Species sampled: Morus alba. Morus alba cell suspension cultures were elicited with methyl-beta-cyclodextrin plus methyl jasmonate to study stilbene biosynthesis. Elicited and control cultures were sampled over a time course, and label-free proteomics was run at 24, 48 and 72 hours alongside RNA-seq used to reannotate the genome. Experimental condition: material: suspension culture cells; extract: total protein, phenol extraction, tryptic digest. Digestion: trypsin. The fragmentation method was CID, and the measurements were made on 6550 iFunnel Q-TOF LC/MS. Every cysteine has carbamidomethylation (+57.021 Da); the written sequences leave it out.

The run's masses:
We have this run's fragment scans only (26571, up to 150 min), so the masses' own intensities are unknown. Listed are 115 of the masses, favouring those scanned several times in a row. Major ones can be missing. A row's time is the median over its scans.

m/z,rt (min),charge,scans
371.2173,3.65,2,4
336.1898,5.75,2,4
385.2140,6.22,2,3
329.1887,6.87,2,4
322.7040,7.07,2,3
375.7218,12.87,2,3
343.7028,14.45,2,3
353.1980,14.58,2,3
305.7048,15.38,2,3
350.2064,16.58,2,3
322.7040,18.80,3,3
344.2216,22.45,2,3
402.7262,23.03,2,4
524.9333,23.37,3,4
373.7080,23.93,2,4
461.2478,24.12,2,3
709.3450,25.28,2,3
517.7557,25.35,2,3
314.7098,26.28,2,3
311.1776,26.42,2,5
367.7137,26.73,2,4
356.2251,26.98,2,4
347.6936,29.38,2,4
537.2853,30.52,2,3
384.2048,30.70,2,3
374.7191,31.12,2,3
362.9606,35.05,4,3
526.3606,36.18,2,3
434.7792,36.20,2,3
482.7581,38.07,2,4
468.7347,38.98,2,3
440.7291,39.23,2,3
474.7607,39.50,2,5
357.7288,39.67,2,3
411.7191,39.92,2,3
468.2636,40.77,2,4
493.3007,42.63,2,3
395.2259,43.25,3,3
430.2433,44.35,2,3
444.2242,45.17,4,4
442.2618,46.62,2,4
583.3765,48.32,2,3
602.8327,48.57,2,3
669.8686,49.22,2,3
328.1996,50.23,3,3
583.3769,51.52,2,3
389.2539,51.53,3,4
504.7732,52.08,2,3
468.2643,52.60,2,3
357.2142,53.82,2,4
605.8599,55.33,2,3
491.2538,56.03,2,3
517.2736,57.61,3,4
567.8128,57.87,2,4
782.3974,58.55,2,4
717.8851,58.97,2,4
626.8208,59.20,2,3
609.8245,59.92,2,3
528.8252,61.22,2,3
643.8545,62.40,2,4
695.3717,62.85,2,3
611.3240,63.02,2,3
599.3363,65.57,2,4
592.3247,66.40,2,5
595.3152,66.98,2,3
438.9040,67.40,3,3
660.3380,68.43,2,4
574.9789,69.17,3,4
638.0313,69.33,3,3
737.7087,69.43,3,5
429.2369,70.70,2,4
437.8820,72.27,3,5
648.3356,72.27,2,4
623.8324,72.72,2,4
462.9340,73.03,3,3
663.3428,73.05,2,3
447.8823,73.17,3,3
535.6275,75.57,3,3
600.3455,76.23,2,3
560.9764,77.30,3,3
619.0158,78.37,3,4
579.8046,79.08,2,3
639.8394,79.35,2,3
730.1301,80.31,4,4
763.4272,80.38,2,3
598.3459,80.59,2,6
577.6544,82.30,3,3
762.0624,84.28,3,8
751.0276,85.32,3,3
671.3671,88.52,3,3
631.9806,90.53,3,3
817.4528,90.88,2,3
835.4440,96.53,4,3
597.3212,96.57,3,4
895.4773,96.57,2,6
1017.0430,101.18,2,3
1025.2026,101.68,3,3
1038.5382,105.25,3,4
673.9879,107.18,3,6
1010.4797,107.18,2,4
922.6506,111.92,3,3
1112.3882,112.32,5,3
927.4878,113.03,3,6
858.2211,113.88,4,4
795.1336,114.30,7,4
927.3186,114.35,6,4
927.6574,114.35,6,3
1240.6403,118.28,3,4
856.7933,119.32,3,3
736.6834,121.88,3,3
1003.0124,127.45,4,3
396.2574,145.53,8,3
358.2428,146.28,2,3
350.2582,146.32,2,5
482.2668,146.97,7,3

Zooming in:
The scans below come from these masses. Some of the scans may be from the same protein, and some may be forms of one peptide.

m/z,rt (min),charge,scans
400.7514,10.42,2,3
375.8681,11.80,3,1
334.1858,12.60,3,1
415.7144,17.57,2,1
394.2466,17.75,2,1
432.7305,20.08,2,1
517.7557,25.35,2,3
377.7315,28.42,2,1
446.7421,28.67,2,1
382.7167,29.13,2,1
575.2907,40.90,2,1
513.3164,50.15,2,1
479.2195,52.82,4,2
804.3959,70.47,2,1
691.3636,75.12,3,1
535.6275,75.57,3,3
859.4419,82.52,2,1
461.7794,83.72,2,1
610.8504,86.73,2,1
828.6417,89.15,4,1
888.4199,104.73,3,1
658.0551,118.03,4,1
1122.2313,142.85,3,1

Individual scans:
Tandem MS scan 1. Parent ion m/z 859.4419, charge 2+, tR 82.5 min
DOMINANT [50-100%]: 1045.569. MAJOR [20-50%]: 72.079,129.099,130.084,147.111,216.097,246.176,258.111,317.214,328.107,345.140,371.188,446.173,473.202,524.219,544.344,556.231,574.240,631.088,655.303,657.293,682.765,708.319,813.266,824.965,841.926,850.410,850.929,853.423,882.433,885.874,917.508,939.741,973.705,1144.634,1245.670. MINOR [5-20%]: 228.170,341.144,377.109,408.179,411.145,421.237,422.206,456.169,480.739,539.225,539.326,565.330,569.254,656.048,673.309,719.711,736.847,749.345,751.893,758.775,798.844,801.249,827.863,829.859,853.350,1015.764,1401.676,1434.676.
Match: TNEQTVQEMLNLAVK
Assignment confidence: 99%
Alternatives: n/a
Ions assigned: [(147.111, "y1"), (246.176, "y2"), (317.214, "y3"), (544.344, "y5"), (917.508, "y8"), (1045.569, "y9"), (1144.634, "y10"), (1245.670, "y11"), (751.893, "y13++"), (216.097, "b2"), (345.140, "b3"), (473.202, "b4"), (574.240, "b5"), (673.309, "b6"), (1401.676, "b12"), (130.084, "y1-NH3"), (228.170, "y2-H2O"), (328.107, "b3-NH3"), (456.169, "b4-NH3"), (556.231, "b5-H2O"), (655.303, "b6-H2O"), (850.929, "precursor-NH3++"), (72.079, "V immonium")]

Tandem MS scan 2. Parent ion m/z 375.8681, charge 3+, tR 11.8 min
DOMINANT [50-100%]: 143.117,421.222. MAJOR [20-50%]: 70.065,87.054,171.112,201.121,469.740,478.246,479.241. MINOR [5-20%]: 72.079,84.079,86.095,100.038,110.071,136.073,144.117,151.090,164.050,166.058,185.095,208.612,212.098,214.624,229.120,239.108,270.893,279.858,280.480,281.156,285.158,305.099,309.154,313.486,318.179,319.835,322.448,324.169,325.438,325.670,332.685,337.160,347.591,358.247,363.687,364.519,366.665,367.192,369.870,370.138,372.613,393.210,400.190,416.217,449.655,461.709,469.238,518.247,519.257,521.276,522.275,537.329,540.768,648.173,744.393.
Match: GLNPPHTHPR
Assignment confidence: 25%
Alternatives: n/a
Ions assigned: [(324.169, "y5++"), (744.393, "y6"), (421.222, "y7++"), (478.246, "y8++"), (171.112, "b2"), (285.158, "b3"), (363.687, "y6-H2O++"), (469.238, "y8-H2O++"), (469.740, "y8-NH3++"), (143.117, "a2"), (369.870, "precursor-H2O+++"), (309.154, "internal-NPP"), (70.065, "P immonium"), (86.095, "L/I immonium"), (87.054, "N immonium"), (110.071, "H immonium")]

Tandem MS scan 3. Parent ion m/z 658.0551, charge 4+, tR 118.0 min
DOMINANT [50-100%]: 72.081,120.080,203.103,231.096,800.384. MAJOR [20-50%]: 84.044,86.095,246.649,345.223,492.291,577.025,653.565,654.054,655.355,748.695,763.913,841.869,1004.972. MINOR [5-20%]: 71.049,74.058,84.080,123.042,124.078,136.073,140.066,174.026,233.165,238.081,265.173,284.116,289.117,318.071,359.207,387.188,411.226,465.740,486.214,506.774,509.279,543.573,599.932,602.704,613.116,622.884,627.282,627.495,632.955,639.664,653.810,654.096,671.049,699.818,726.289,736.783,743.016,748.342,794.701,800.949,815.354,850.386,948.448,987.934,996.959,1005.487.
Match: not identified

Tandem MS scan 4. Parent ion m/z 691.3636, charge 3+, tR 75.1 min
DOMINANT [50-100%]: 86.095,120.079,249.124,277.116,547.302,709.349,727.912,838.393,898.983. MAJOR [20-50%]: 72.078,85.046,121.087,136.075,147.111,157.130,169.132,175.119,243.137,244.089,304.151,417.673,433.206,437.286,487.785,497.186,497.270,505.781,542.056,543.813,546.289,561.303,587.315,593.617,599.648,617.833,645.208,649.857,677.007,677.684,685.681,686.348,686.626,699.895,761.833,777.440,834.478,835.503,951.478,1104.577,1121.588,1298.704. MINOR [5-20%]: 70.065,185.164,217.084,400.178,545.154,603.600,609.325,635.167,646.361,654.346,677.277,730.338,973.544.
Match: ITLHLK(+43.01)EDQLEYLEER
Assignment confidence: 30%
Alternatives: n/a
Ions assigned: [(175.119, "y1"), (433.206, "y3"), (546.289, "y4"), (709.349, "y5"), (838.393, "y6"), (951.478, "y7"), (497.270, "b8++"), (1121.588, "b9"), (561.303, "b9++"), (617.833, "b10++"), (1104.577, "b9-NH3"), (609.325, "b10-NH3++"), (685.681, "precursor-NH3+++"), (86.095, "L/I immonium"), (136.075, "Y immonium")]

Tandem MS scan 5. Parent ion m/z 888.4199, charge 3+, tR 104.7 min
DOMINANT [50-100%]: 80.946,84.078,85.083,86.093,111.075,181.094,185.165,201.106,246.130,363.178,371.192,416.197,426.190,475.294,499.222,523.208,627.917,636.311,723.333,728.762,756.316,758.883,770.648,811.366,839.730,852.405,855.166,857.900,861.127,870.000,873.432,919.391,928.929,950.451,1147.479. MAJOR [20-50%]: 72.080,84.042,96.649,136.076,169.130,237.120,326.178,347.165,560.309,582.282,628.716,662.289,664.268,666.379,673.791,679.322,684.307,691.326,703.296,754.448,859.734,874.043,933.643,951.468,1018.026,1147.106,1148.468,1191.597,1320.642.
Match: YTYAYQEPMPVEQLVQSLCDTK
Assignment confidence: 90%
Alternatives: n/a
Ions assigned: [(523.208, "y4"), (636.311, "y5"), (723.333, "y6"), (950.451, "y8"), (1191.597, "y10"), (1320.642, "y11"), (758.883, "y13++"), (499.222, "b4"), (662.289, "b5"), (919.391, "b7"), (1147.479, "b9"), (928.929, "y16-NH3++"), (237.120, "a2"), (371.192, "internal-EQL"), (666.379, "internal-PVEQLV"), (72.080, "V immonium"), (86.093, "L/I immonium"), (136.076, "Y immonium")]

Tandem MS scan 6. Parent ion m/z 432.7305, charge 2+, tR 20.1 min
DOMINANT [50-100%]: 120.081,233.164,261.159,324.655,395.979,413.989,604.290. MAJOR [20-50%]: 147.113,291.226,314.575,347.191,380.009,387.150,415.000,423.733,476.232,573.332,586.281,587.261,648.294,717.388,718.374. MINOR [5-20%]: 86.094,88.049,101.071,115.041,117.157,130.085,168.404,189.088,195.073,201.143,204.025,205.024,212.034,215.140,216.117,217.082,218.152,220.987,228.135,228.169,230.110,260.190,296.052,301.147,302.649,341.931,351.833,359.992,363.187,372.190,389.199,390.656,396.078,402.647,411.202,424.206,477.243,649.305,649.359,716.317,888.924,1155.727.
Match: FLQEEAK
Assignment confidence: 99%
Alternatives: n/a
Ions assigned: [(147.113, "y1"), (218.152, "y2"), (347.191, "y3"), (476.232, "y4"), (604.290, "y5"), (302.649, "y5++"), (261.159, "b2"), (130.085, "y1-NH3"), (230.110, "y4-NH3++"), (586.281, "y5-H2O"), (587.261, "y5-NH3"), (372.190, "b3-NH3"), (233.164, "a2"), (424.206, "precursor-NH3++"), (387.150, "internal-QEE"), (86.094, "L/I immonium"), (101.071, "Q immonium"), (120.081, "F immonium")]

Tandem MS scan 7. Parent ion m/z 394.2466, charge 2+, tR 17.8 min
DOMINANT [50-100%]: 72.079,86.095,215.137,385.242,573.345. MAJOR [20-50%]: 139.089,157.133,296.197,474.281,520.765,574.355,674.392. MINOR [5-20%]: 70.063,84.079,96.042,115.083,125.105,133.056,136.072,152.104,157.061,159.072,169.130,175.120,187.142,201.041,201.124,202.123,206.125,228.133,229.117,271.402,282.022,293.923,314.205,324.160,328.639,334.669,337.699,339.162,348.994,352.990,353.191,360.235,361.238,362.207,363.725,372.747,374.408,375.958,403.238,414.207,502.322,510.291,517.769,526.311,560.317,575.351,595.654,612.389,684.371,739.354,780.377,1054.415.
Match: LTVAGK(+43.01)R
Assignment confidence: 85%
Alternatives: n/a
Ions assigned: [(175.120, "y1"), (403.238, "y3"), (474.281, "y4"), (573.345, "y5"), (674.392, "y6"), (337.699, "y6++"), (215.137, "b2"), (314.205, "b3"), (385.242, "b4"), (296.197, "b3-H2O"), (187.142, "a2"), (201.124, "internal-TV"), (228.133, "internal-VAG"), (72.079, "V immonium"), (86.095, "L/I immonium")]

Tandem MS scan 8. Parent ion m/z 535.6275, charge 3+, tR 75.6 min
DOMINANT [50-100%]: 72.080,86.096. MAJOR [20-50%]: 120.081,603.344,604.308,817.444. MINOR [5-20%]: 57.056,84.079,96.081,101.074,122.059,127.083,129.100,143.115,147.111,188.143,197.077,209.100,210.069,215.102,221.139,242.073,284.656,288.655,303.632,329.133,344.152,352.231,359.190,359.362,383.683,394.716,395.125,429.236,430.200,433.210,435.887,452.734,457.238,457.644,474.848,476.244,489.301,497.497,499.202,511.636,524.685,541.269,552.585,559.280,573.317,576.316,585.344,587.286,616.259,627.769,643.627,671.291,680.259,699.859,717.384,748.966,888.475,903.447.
Match: KAMETVKDLIEEAK
Assignment confidence: 50%
Alternatives: SLAHGGLTRGLHEGAK isolated at M+1 (10%)
Ions assigned, taking the likeliest candidate: [(147.111, "y1"), (573.317, "y10++"), (394.716, "b7++"), (903.447, "b8"), (129.100, "y1-H2O"), (72.080, "V immonium"), (84.079, "K-NH3 immonium"), (86.096, "L/I immonium")]

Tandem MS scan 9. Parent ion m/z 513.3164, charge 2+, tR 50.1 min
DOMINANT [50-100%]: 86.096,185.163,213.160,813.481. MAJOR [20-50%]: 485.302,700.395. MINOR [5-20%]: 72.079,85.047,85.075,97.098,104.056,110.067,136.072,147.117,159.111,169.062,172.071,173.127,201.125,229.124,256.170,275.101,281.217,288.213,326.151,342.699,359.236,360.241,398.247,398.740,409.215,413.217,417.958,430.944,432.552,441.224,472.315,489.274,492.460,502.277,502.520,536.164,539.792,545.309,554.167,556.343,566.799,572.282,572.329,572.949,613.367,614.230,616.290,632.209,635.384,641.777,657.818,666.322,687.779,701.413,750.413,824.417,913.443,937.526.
Match: IVLSGAAPLGK
Assignment confidence: 90%
Alternatives: n/a
Ions assigned: [(485.302, "y5"), (556.343, "y6"), (613.367, "y7"), (700.395, "y8"), (813.481, "y9"), (213.160, "b2"), (398.247, "y9-H2O++"), (185.163, "a2"), (72.079, "V immonium"), (86.096, "L/I immonium")]

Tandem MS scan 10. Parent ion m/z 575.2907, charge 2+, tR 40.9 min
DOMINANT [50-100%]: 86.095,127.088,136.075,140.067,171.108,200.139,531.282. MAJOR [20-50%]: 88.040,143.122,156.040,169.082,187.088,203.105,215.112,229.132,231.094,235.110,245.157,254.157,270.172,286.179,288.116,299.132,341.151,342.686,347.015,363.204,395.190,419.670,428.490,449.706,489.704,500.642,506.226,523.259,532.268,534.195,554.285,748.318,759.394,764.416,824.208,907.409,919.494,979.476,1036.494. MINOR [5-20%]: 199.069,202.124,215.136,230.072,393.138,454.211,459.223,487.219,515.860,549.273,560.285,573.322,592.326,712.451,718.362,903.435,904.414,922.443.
Match: LGGYDIPAESK
Assignment confidence: 99%
Alternatives: n/a
Ions assigned: [(531.282, "y5"), (759.394, "y7"), (922.443, "y8"), (979.476, "y9"), (1036.494, "y10"), (506.226, "b5"), (200.139, "a3"), (86.095, "L/I immonium"), (88.040, "D immonium"), (136.075, "Y immonium")]

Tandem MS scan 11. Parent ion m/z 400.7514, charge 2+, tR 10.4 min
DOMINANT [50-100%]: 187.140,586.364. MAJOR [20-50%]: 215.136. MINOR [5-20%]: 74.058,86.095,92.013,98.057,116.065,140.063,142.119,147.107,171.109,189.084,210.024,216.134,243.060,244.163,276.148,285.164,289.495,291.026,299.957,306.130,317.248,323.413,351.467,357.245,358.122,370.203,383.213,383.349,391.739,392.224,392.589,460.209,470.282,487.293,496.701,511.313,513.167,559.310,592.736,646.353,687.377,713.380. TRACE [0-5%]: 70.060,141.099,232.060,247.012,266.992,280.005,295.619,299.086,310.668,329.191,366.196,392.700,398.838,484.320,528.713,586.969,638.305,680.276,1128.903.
Match: TLVSRPK
Assignment confidence: 70%
Alternatives: n/a
Ions assigned: [(244.163, "y2"), (487.293, "y4"), (586.364, "y5"), (215.136, "b2"), (86.095, "L/I immonium")]

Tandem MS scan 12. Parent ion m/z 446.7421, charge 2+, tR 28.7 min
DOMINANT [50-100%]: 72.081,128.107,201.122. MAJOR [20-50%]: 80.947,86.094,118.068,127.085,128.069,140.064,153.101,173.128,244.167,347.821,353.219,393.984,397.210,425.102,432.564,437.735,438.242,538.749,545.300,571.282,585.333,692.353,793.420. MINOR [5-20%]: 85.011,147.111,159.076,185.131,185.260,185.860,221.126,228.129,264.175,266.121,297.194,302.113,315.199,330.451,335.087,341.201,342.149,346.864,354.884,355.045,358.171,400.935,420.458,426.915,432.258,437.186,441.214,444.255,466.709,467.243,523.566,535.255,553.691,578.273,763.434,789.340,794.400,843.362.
Match: VTFTEPAK
Assignment confidence: 90%
Alternatives: n/a
Ions assigned: [(147.111, "y1"), (315.199, "y3"), (545.300, "y5"), (692.353, "y6"), (793.420, "y7"), (397.210, "y7++"), (201.122, "b2"), (578.273, "b5"), (173.128, "a2"), (437.735, "precursor-H2O++"), (72.081, "V immonium")]

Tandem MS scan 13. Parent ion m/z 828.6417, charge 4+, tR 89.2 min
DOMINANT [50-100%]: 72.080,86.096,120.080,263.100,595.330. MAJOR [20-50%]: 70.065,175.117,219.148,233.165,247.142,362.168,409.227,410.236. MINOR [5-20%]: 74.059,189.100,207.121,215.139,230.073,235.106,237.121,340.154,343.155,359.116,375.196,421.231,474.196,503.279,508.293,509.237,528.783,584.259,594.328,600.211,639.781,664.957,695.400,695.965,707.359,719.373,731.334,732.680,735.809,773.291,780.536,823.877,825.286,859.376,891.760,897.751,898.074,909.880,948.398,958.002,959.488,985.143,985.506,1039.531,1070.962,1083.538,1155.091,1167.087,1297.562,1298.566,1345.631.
Match: FDVFINDEDDALTGPDKSEFAGSFVSVPHR
Assignment confidence: 90%
Alternatives: n/a
Ions assigned: [(175.117, "y1"), (409.227, "y3"), (508.293, "y4"), (595.330, "y5"), (421.231, "y7++"), (985.506, "y9"), (528.783, "y10++"), (959.488, "y18++"), (1345.631, "y25++"), (263.100, "b2"), (362.168, "b3"), (509.237, "b4"), (1039.531, "y10-NH3"), (235.106, "a2"), (215.139, "internal-LT"), (219.148, "internal-VF-CO"), (247.142, "internal-VF"), (343.155, "internal-IND"), (359.116, "internal-NDE"), (70.065, "P immonium"), (72.080, "V immonium"), (74.059, "T immonium"), (86.096, "L/I immonium"), (120.080, "F immonium")]

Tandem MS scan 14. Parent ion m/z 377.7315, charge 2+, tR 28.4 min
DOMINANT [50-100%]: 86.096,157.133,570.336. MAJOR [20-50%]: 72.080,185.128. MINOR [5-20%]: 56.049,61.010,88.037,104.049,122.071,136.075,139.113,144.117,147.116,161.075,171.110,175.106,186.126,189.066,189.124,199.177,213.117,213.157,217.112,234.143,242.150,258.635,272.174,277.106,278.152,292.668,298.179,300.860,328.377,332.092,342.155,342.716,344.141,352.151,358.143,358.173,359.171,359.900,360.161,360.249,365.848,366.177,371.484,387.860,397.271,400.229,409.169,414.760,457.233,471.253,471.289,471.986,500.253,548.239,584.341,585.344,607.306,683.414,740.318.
Match: ALGLQPR
Assignment confidence: 95%
Alternatives: n/a
Ions assigned: [(272.174, "y2"), (400.229, "y3"), (570.336, "y5"), (683.414, "y6"), (185.128, "b2"), (242.150, "b3"), (157.133, "a2"), (86.096, "L/I immonium")]

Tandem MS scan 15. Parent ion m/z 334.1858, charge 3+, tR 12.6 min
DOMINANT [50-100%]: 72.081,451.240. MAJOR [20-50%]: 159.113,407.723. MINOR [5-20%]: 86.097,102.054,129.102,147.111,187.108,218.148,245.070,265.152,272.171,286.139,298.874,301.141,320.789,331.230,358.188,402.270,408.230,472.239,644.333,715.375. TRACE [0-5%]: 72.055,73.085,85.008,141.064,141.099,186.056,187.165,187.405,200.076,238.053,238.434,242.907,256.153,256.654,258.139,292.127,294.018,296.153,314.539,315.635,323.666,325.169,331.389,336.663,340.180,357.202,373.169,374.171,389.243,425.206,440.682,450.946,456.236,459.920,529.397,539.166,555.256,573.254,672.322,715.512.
Match: VSVADEKPR
Assignment confidence: 99%
Alternatives: n/a
Ions assigned: [(272.171, "y2"), (644.333, "y5"), (715.375, "y6"), (358.188, "y6++"), (407.723, "y7++"), (451.240, "y8++"), (187.108, "b2"), (472.239, "b5"), (256.153, "y4-H2O++"), (159.113, "a2"), (286.139, "internal-VAD"), (373.169, "internal-DEK"), (72.081, "V immonium"), (102.054, "E immonium"), (73.085, "V immonium M+1")]

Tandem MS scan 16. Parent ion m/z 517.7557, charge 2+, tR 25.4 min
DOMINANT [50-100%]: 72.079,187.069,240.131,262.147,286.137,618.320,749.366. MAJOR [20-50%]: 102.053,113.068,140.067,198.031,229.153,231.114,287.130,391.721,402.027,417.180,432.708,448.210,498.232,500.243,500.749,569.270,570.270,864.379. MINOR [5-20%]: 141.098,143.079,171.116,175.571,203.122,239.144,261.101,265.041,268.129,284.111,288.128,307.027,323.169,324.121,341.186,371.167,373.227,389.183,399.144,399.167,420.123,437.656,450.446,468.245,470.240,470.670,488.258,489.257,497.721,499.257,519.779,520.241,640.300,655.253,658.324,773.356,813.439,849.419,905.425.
Match: EGVMVAADSR
Assignment confidence: 90%
Alternatives: n/a
Ions assigned: [(262.147, "y2"), (448.210, "y4"), (618.320, "y6"), (749.366, "y7"), (187.069, "b2"), (286.137, "b3"), (417.180, "b4"), (658.324, "b7"), (773.356, "b8"), (268.129, "b3-H2O"), (399.167, "b4-H2O"), (498.232, "b5-H2O"), (569.270, "b6-H2O"), (640.300, "b7-H2O"), (102.053, "a1"), (389.183, "a4"), (203.122, "internal-VM-CO"), (231.114, "internal-VM"), (72.079, "V immonium")]

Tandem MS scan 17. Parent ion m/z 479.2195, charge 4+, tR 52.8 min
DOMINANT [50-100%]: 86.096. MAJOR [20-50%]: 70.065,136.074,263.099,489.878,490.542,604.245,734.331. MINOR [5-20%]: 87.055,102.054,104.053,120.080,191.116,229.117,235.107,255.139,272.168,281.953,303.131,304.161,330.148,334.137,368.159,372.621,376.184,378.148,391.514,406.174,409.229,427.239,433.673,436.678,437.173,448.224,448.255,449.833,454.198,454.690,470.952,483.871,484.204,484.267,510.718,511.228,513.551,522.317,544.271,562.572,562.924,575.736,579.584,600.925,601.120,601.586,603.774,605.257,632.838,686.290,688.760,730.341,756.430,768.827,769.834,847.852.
Match: unknown

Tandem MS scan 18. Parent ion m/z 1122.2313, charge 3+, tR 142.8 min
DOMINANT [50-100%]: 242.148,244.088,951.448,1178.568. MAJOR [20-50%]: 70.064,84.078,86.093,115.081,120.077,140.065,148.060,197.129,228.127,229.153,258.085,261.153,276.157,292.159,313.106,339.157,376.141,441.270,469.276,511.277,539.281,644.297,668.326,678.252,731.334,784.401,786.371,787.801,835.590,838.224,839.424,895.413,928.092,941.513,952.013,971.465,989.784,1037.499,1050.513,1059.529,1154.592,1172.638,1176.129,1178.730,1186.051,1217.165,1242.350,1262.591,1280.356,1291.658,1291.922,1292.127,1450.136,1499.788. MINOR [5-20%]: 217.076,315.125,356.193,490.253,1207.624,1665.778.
Match: GALNLSEVQFLVLDEADQMLQVGFQEDVEK
Assignment confidence: 90%
Alternatives: n/a
Ions assigned: [(276.157, "y2"), (490.253, "y4"), (951.448, "y8"), (1050.513, "y9"), (1178.568, "y10"), (1291.658, "y11"), (1665.778, "y14"), (242.148, "b3"), (356.193, "b4"), (469.276, "b5"), (1059.529, "b10"), (1172.638, "b11"), (1499.788, "b14"), (539.281, "b6-NH3"), (668.326, "b7-NH3"), (441.270, "internal-LVLD")]

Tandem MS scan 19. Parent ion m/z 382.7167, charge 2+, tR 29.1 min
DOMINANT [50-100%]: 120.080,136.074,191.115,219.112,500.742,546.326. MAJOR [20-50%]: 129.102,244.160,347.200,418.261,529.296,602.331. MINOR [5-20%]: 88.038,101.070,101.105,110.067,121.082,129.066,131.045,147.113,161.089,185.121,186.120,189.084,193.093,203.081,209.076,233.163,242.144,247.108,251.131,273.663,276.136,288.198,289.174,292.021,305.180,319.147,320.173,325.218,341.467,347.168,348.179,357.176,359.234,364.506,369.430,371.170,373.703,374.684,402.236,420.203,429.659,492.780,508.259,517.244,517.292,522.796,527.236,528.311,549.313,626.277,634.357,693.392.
Match: AFQIGTK
Assignment confidence: 95%
Alternatives: n/a
Ions assigned: [(147.113, "y1"), (305.180, "y3"), (418.261, "y4"), (546.326, "y5"), (273.663, "y5++"), (693.392, "y6"), (347.200, "y6++"), (219.112, "b2"), (347.168, "b3"), (129.102, "y1-H2O"), (528.311, "y5-H2O"), (529.296, "y5-NH3"), (191.115, "a2"), (101.070, "Q immonium"), (120.080, "F immonium")]

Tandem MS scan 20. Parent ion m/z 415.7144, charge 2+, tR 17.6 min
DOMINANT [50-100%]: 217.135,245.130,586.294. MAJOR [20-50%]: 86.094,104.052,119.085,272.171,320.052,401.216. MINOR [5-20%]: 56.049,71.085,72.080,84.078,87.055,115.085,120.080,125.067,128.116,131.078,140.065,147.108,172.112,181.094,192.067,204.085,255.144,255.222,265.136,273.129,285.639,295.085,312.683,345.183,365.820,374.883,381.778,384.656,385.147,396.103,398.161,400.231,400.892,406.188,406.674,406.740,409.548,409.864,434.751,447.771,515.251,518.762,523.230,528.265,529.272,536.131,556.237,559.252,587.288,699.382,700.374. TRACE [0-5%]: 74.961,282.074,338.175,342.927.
Match: MLGQEPR
Assignment confidence: 95%
Alternatives: n/a
Ions assigned: [(272.171, "y2"), (401.216, "y3"), (529.272, "y4"), (265.136, "y4++"), (586.294, "y5"), (699.382, "y6"), (245.130, "b2"), (559.252, "b5"), (255.144, "y2-NH3"), (217.135, "a2"), (86.094, "L/I immonium"), (104.052, "M immonium")]

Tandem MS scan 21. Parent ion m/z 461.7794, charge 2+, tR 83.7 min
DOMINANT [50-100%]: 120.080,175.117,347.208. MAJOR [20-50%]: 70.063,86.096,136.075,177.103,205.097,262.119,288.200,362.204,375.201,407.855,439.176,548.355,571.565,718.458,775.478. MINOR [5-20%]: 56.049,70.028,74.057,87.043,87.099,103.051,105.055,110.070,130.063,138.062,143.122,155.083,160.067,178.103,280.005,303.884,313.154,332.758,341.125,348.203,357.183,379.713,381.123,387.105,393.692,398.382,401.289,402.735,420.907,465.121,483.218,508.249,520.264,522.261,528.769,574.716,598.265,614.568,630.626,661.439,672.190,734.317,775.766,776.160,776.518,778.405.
Match: FGGIFLLR
Assignment confidence: 99%
Alternatives: n/a
Ions assigned: [(175.117, "y1"), (288.200, "y2"), (401.289, "y3"), (548.355, "y4"), (661.439, "y5"), (718.458, "y6"), (775.478, "y7"), (205.097, "b2"), (262.119, "b3"), (375.201, "b4"), (522.261, "b5"), (177.103, "a2"), (347.208, "a4"), (86.096, "L/I immonium"), (120.080, "F immonium")]

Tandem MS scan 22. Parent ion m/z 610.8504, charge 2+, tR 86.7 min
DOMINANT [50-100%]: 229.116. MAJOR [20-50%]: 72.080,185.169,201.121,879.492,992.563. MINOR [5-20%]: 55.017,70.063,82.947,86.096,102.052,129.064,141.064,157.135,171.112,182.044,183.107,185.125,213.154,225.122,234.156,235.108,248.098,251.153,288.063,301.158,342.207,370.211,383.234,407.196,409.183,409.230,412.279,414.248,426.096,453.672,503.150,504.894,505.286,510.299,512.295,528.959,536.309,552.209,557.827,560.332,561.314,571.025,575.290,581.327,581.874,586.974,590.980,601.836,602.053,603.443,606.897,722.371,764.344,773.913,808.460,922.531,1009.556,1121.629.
Match: VELANLFSLSK
Assignment confidence: 98%
Alternatives: n/a
Ions assigned: [(581.327, "y5"), (808.460, "y7"), (879.492, "y8"), (992.563, "y9"), (1121.629, "y10"), (561.314, "y10++"), (229.116, "b2"), (342.207, "b3"), (201.121, "a2"), (601.836, "precursor-H2O++"), (72.080, "V immonium"), (86.096, "L/I immonium")]

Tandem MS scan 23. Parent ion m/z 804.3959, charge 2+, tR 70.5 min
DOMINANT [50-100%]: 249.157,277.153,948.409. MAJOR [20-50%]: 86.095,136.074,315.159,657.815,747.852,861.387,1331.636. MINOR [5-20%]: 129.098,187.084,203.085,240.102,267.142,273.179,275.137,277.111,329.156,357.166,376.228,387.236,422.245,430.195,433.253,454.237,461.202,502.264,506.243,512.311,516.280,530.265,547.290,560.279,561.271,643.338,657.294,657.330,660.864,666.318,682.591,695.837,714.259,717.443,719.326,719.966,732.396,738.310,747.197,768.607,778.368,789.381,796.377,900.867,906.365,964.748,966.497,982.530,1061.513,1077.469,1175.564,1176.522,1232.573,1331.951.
Match: IYVGNLSWDVDNGR
Assignment confidence: 99%
Alternatives: n/a
Ions assigned: [(461.202, "y4"), (560.279, "y5"), (861.387, "y7"), (948.409, "y8"), (1061.513, "y9"), (1175.564, "y10"), (1232.573, "y11"), (1331.636, "y12"), (666.318, "y12++"), (747.852, "y13++"), (277.153, "b2"), (376.228, "b3"), (433.253, "b4"), (547.290, "b5"), (329.156, "y3-NH3"), (657.294, "y6-H2O"), (657.815, "y12-NH3++"), (530.265, "b5-NH3"), (643.338, "b6-NH3"), (249.157, "a2"), (86.095, "L/I immonium"), (136.074, "Y immonium")]

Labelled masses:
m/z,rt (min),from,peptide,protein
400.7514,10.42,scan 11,TLVSRPK (uncertain),"Polyphenol oxidase (W9RDC2), if the peptide is right"
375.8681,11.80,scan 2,GLNPPHTHPR (only a guess),"Germin-like protein (W9RKU9), if the peptide is right"
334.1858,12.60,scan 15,VSVADEKPR,31 kDa ribonucleoprotein (W9RV57)
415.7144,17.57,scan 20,MLGQEPR,26S proteasome non-ATPase regulatory subunit 14 (W9R085)
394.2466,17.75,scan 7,LTVAGK(+43.01)R,SHSP domain-containing protein (W9RLQ2)
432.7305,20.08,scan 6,FLQEEAK,C4H
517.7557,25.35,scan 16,EGVMVAADSR,Proteasome subunit beta (W9S0E7)
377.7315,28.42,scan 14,ALGLQPR,Alpha-galactosidase (W9SAU4)
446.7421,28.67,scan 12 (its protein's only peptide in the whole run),VTFTEPAK,Glycosyl hydrolase family 95 N-terminal domain-containing protein (W9QTM7) (rests on one peptide)
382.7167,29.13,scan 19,AFQIGTK,Germin-like protein (W9RKU9)
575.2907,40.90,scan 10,LGGYDIPAESK,C4H
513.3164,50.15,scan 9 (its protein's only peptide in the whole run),IVLSGAAPLGK,4CL (rests on one peptide)
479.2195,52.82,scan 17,unlabelled,-
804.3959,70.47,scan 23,IYVGNLSWDVDNGR,31 kDa ribonucleoprotein (W9RV57)
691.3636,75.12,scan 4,ITLHLK(+43.01)EDQLEYLEER (only a guess),"Heat shock cognate protein 80 (W9RXY8), if the peptide is right"
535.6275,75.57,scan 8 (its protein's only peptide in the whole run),KAMETVKDLIEEAK (uncertain),"PXA domain-containing protein (W9R1F5), if the peptide is right (rests on one peptide)"
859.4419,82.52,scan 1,TNEQTVQEMLNLAVK,26S proteasome non-ATPase regulatory subunit 14 (W9R085)
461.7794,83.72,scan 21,FGGIFLLR,C4H
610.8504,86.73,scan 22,VELANLFSLSK,Aspartic proteinase nepenthesin-1 (W9QQY3)
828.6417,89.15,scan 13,FDVFINDEDDALTGPDKSEFAGSFVSVPHR,Polyphenol oxidase (W9RDC2)
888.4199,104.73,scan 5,YTYAYQEPMPVEQLVQSLCDTK,Proteasome subunit alpha type (W9R3I6)
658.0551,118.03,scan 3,unlabelled,-
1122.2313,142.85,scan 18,GALNLSEVQFLVLDEADQMLQVGFQEDVEK,DEAD-box ATP-dependent RNA helicase 53 (W9T057)

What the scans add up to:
- Scans 1 and 20: 2 peptides of 26S proteasome non-ATPase regulatory subunit 14 (L484_003377, W9R085, Morus notabilis). These scans cover residues 170-176 and 241-255 of its 310 residues.
- Scans 6, 10 and 21: 3 peptides of Trans-cinnamate 4-monooxygenase (C4H, A0A068C5K8, Morus alba). These scans cover residues 65-72, 385-395 and 421-427 of its 505 residues.
- Scans 15 and 23: 2 peptides of 31 kDa ribonucleoprotein (L484_018949, W9RV57, Morus notabilis). These scans cover residues 237-250 and 308-316 of its 319 residues.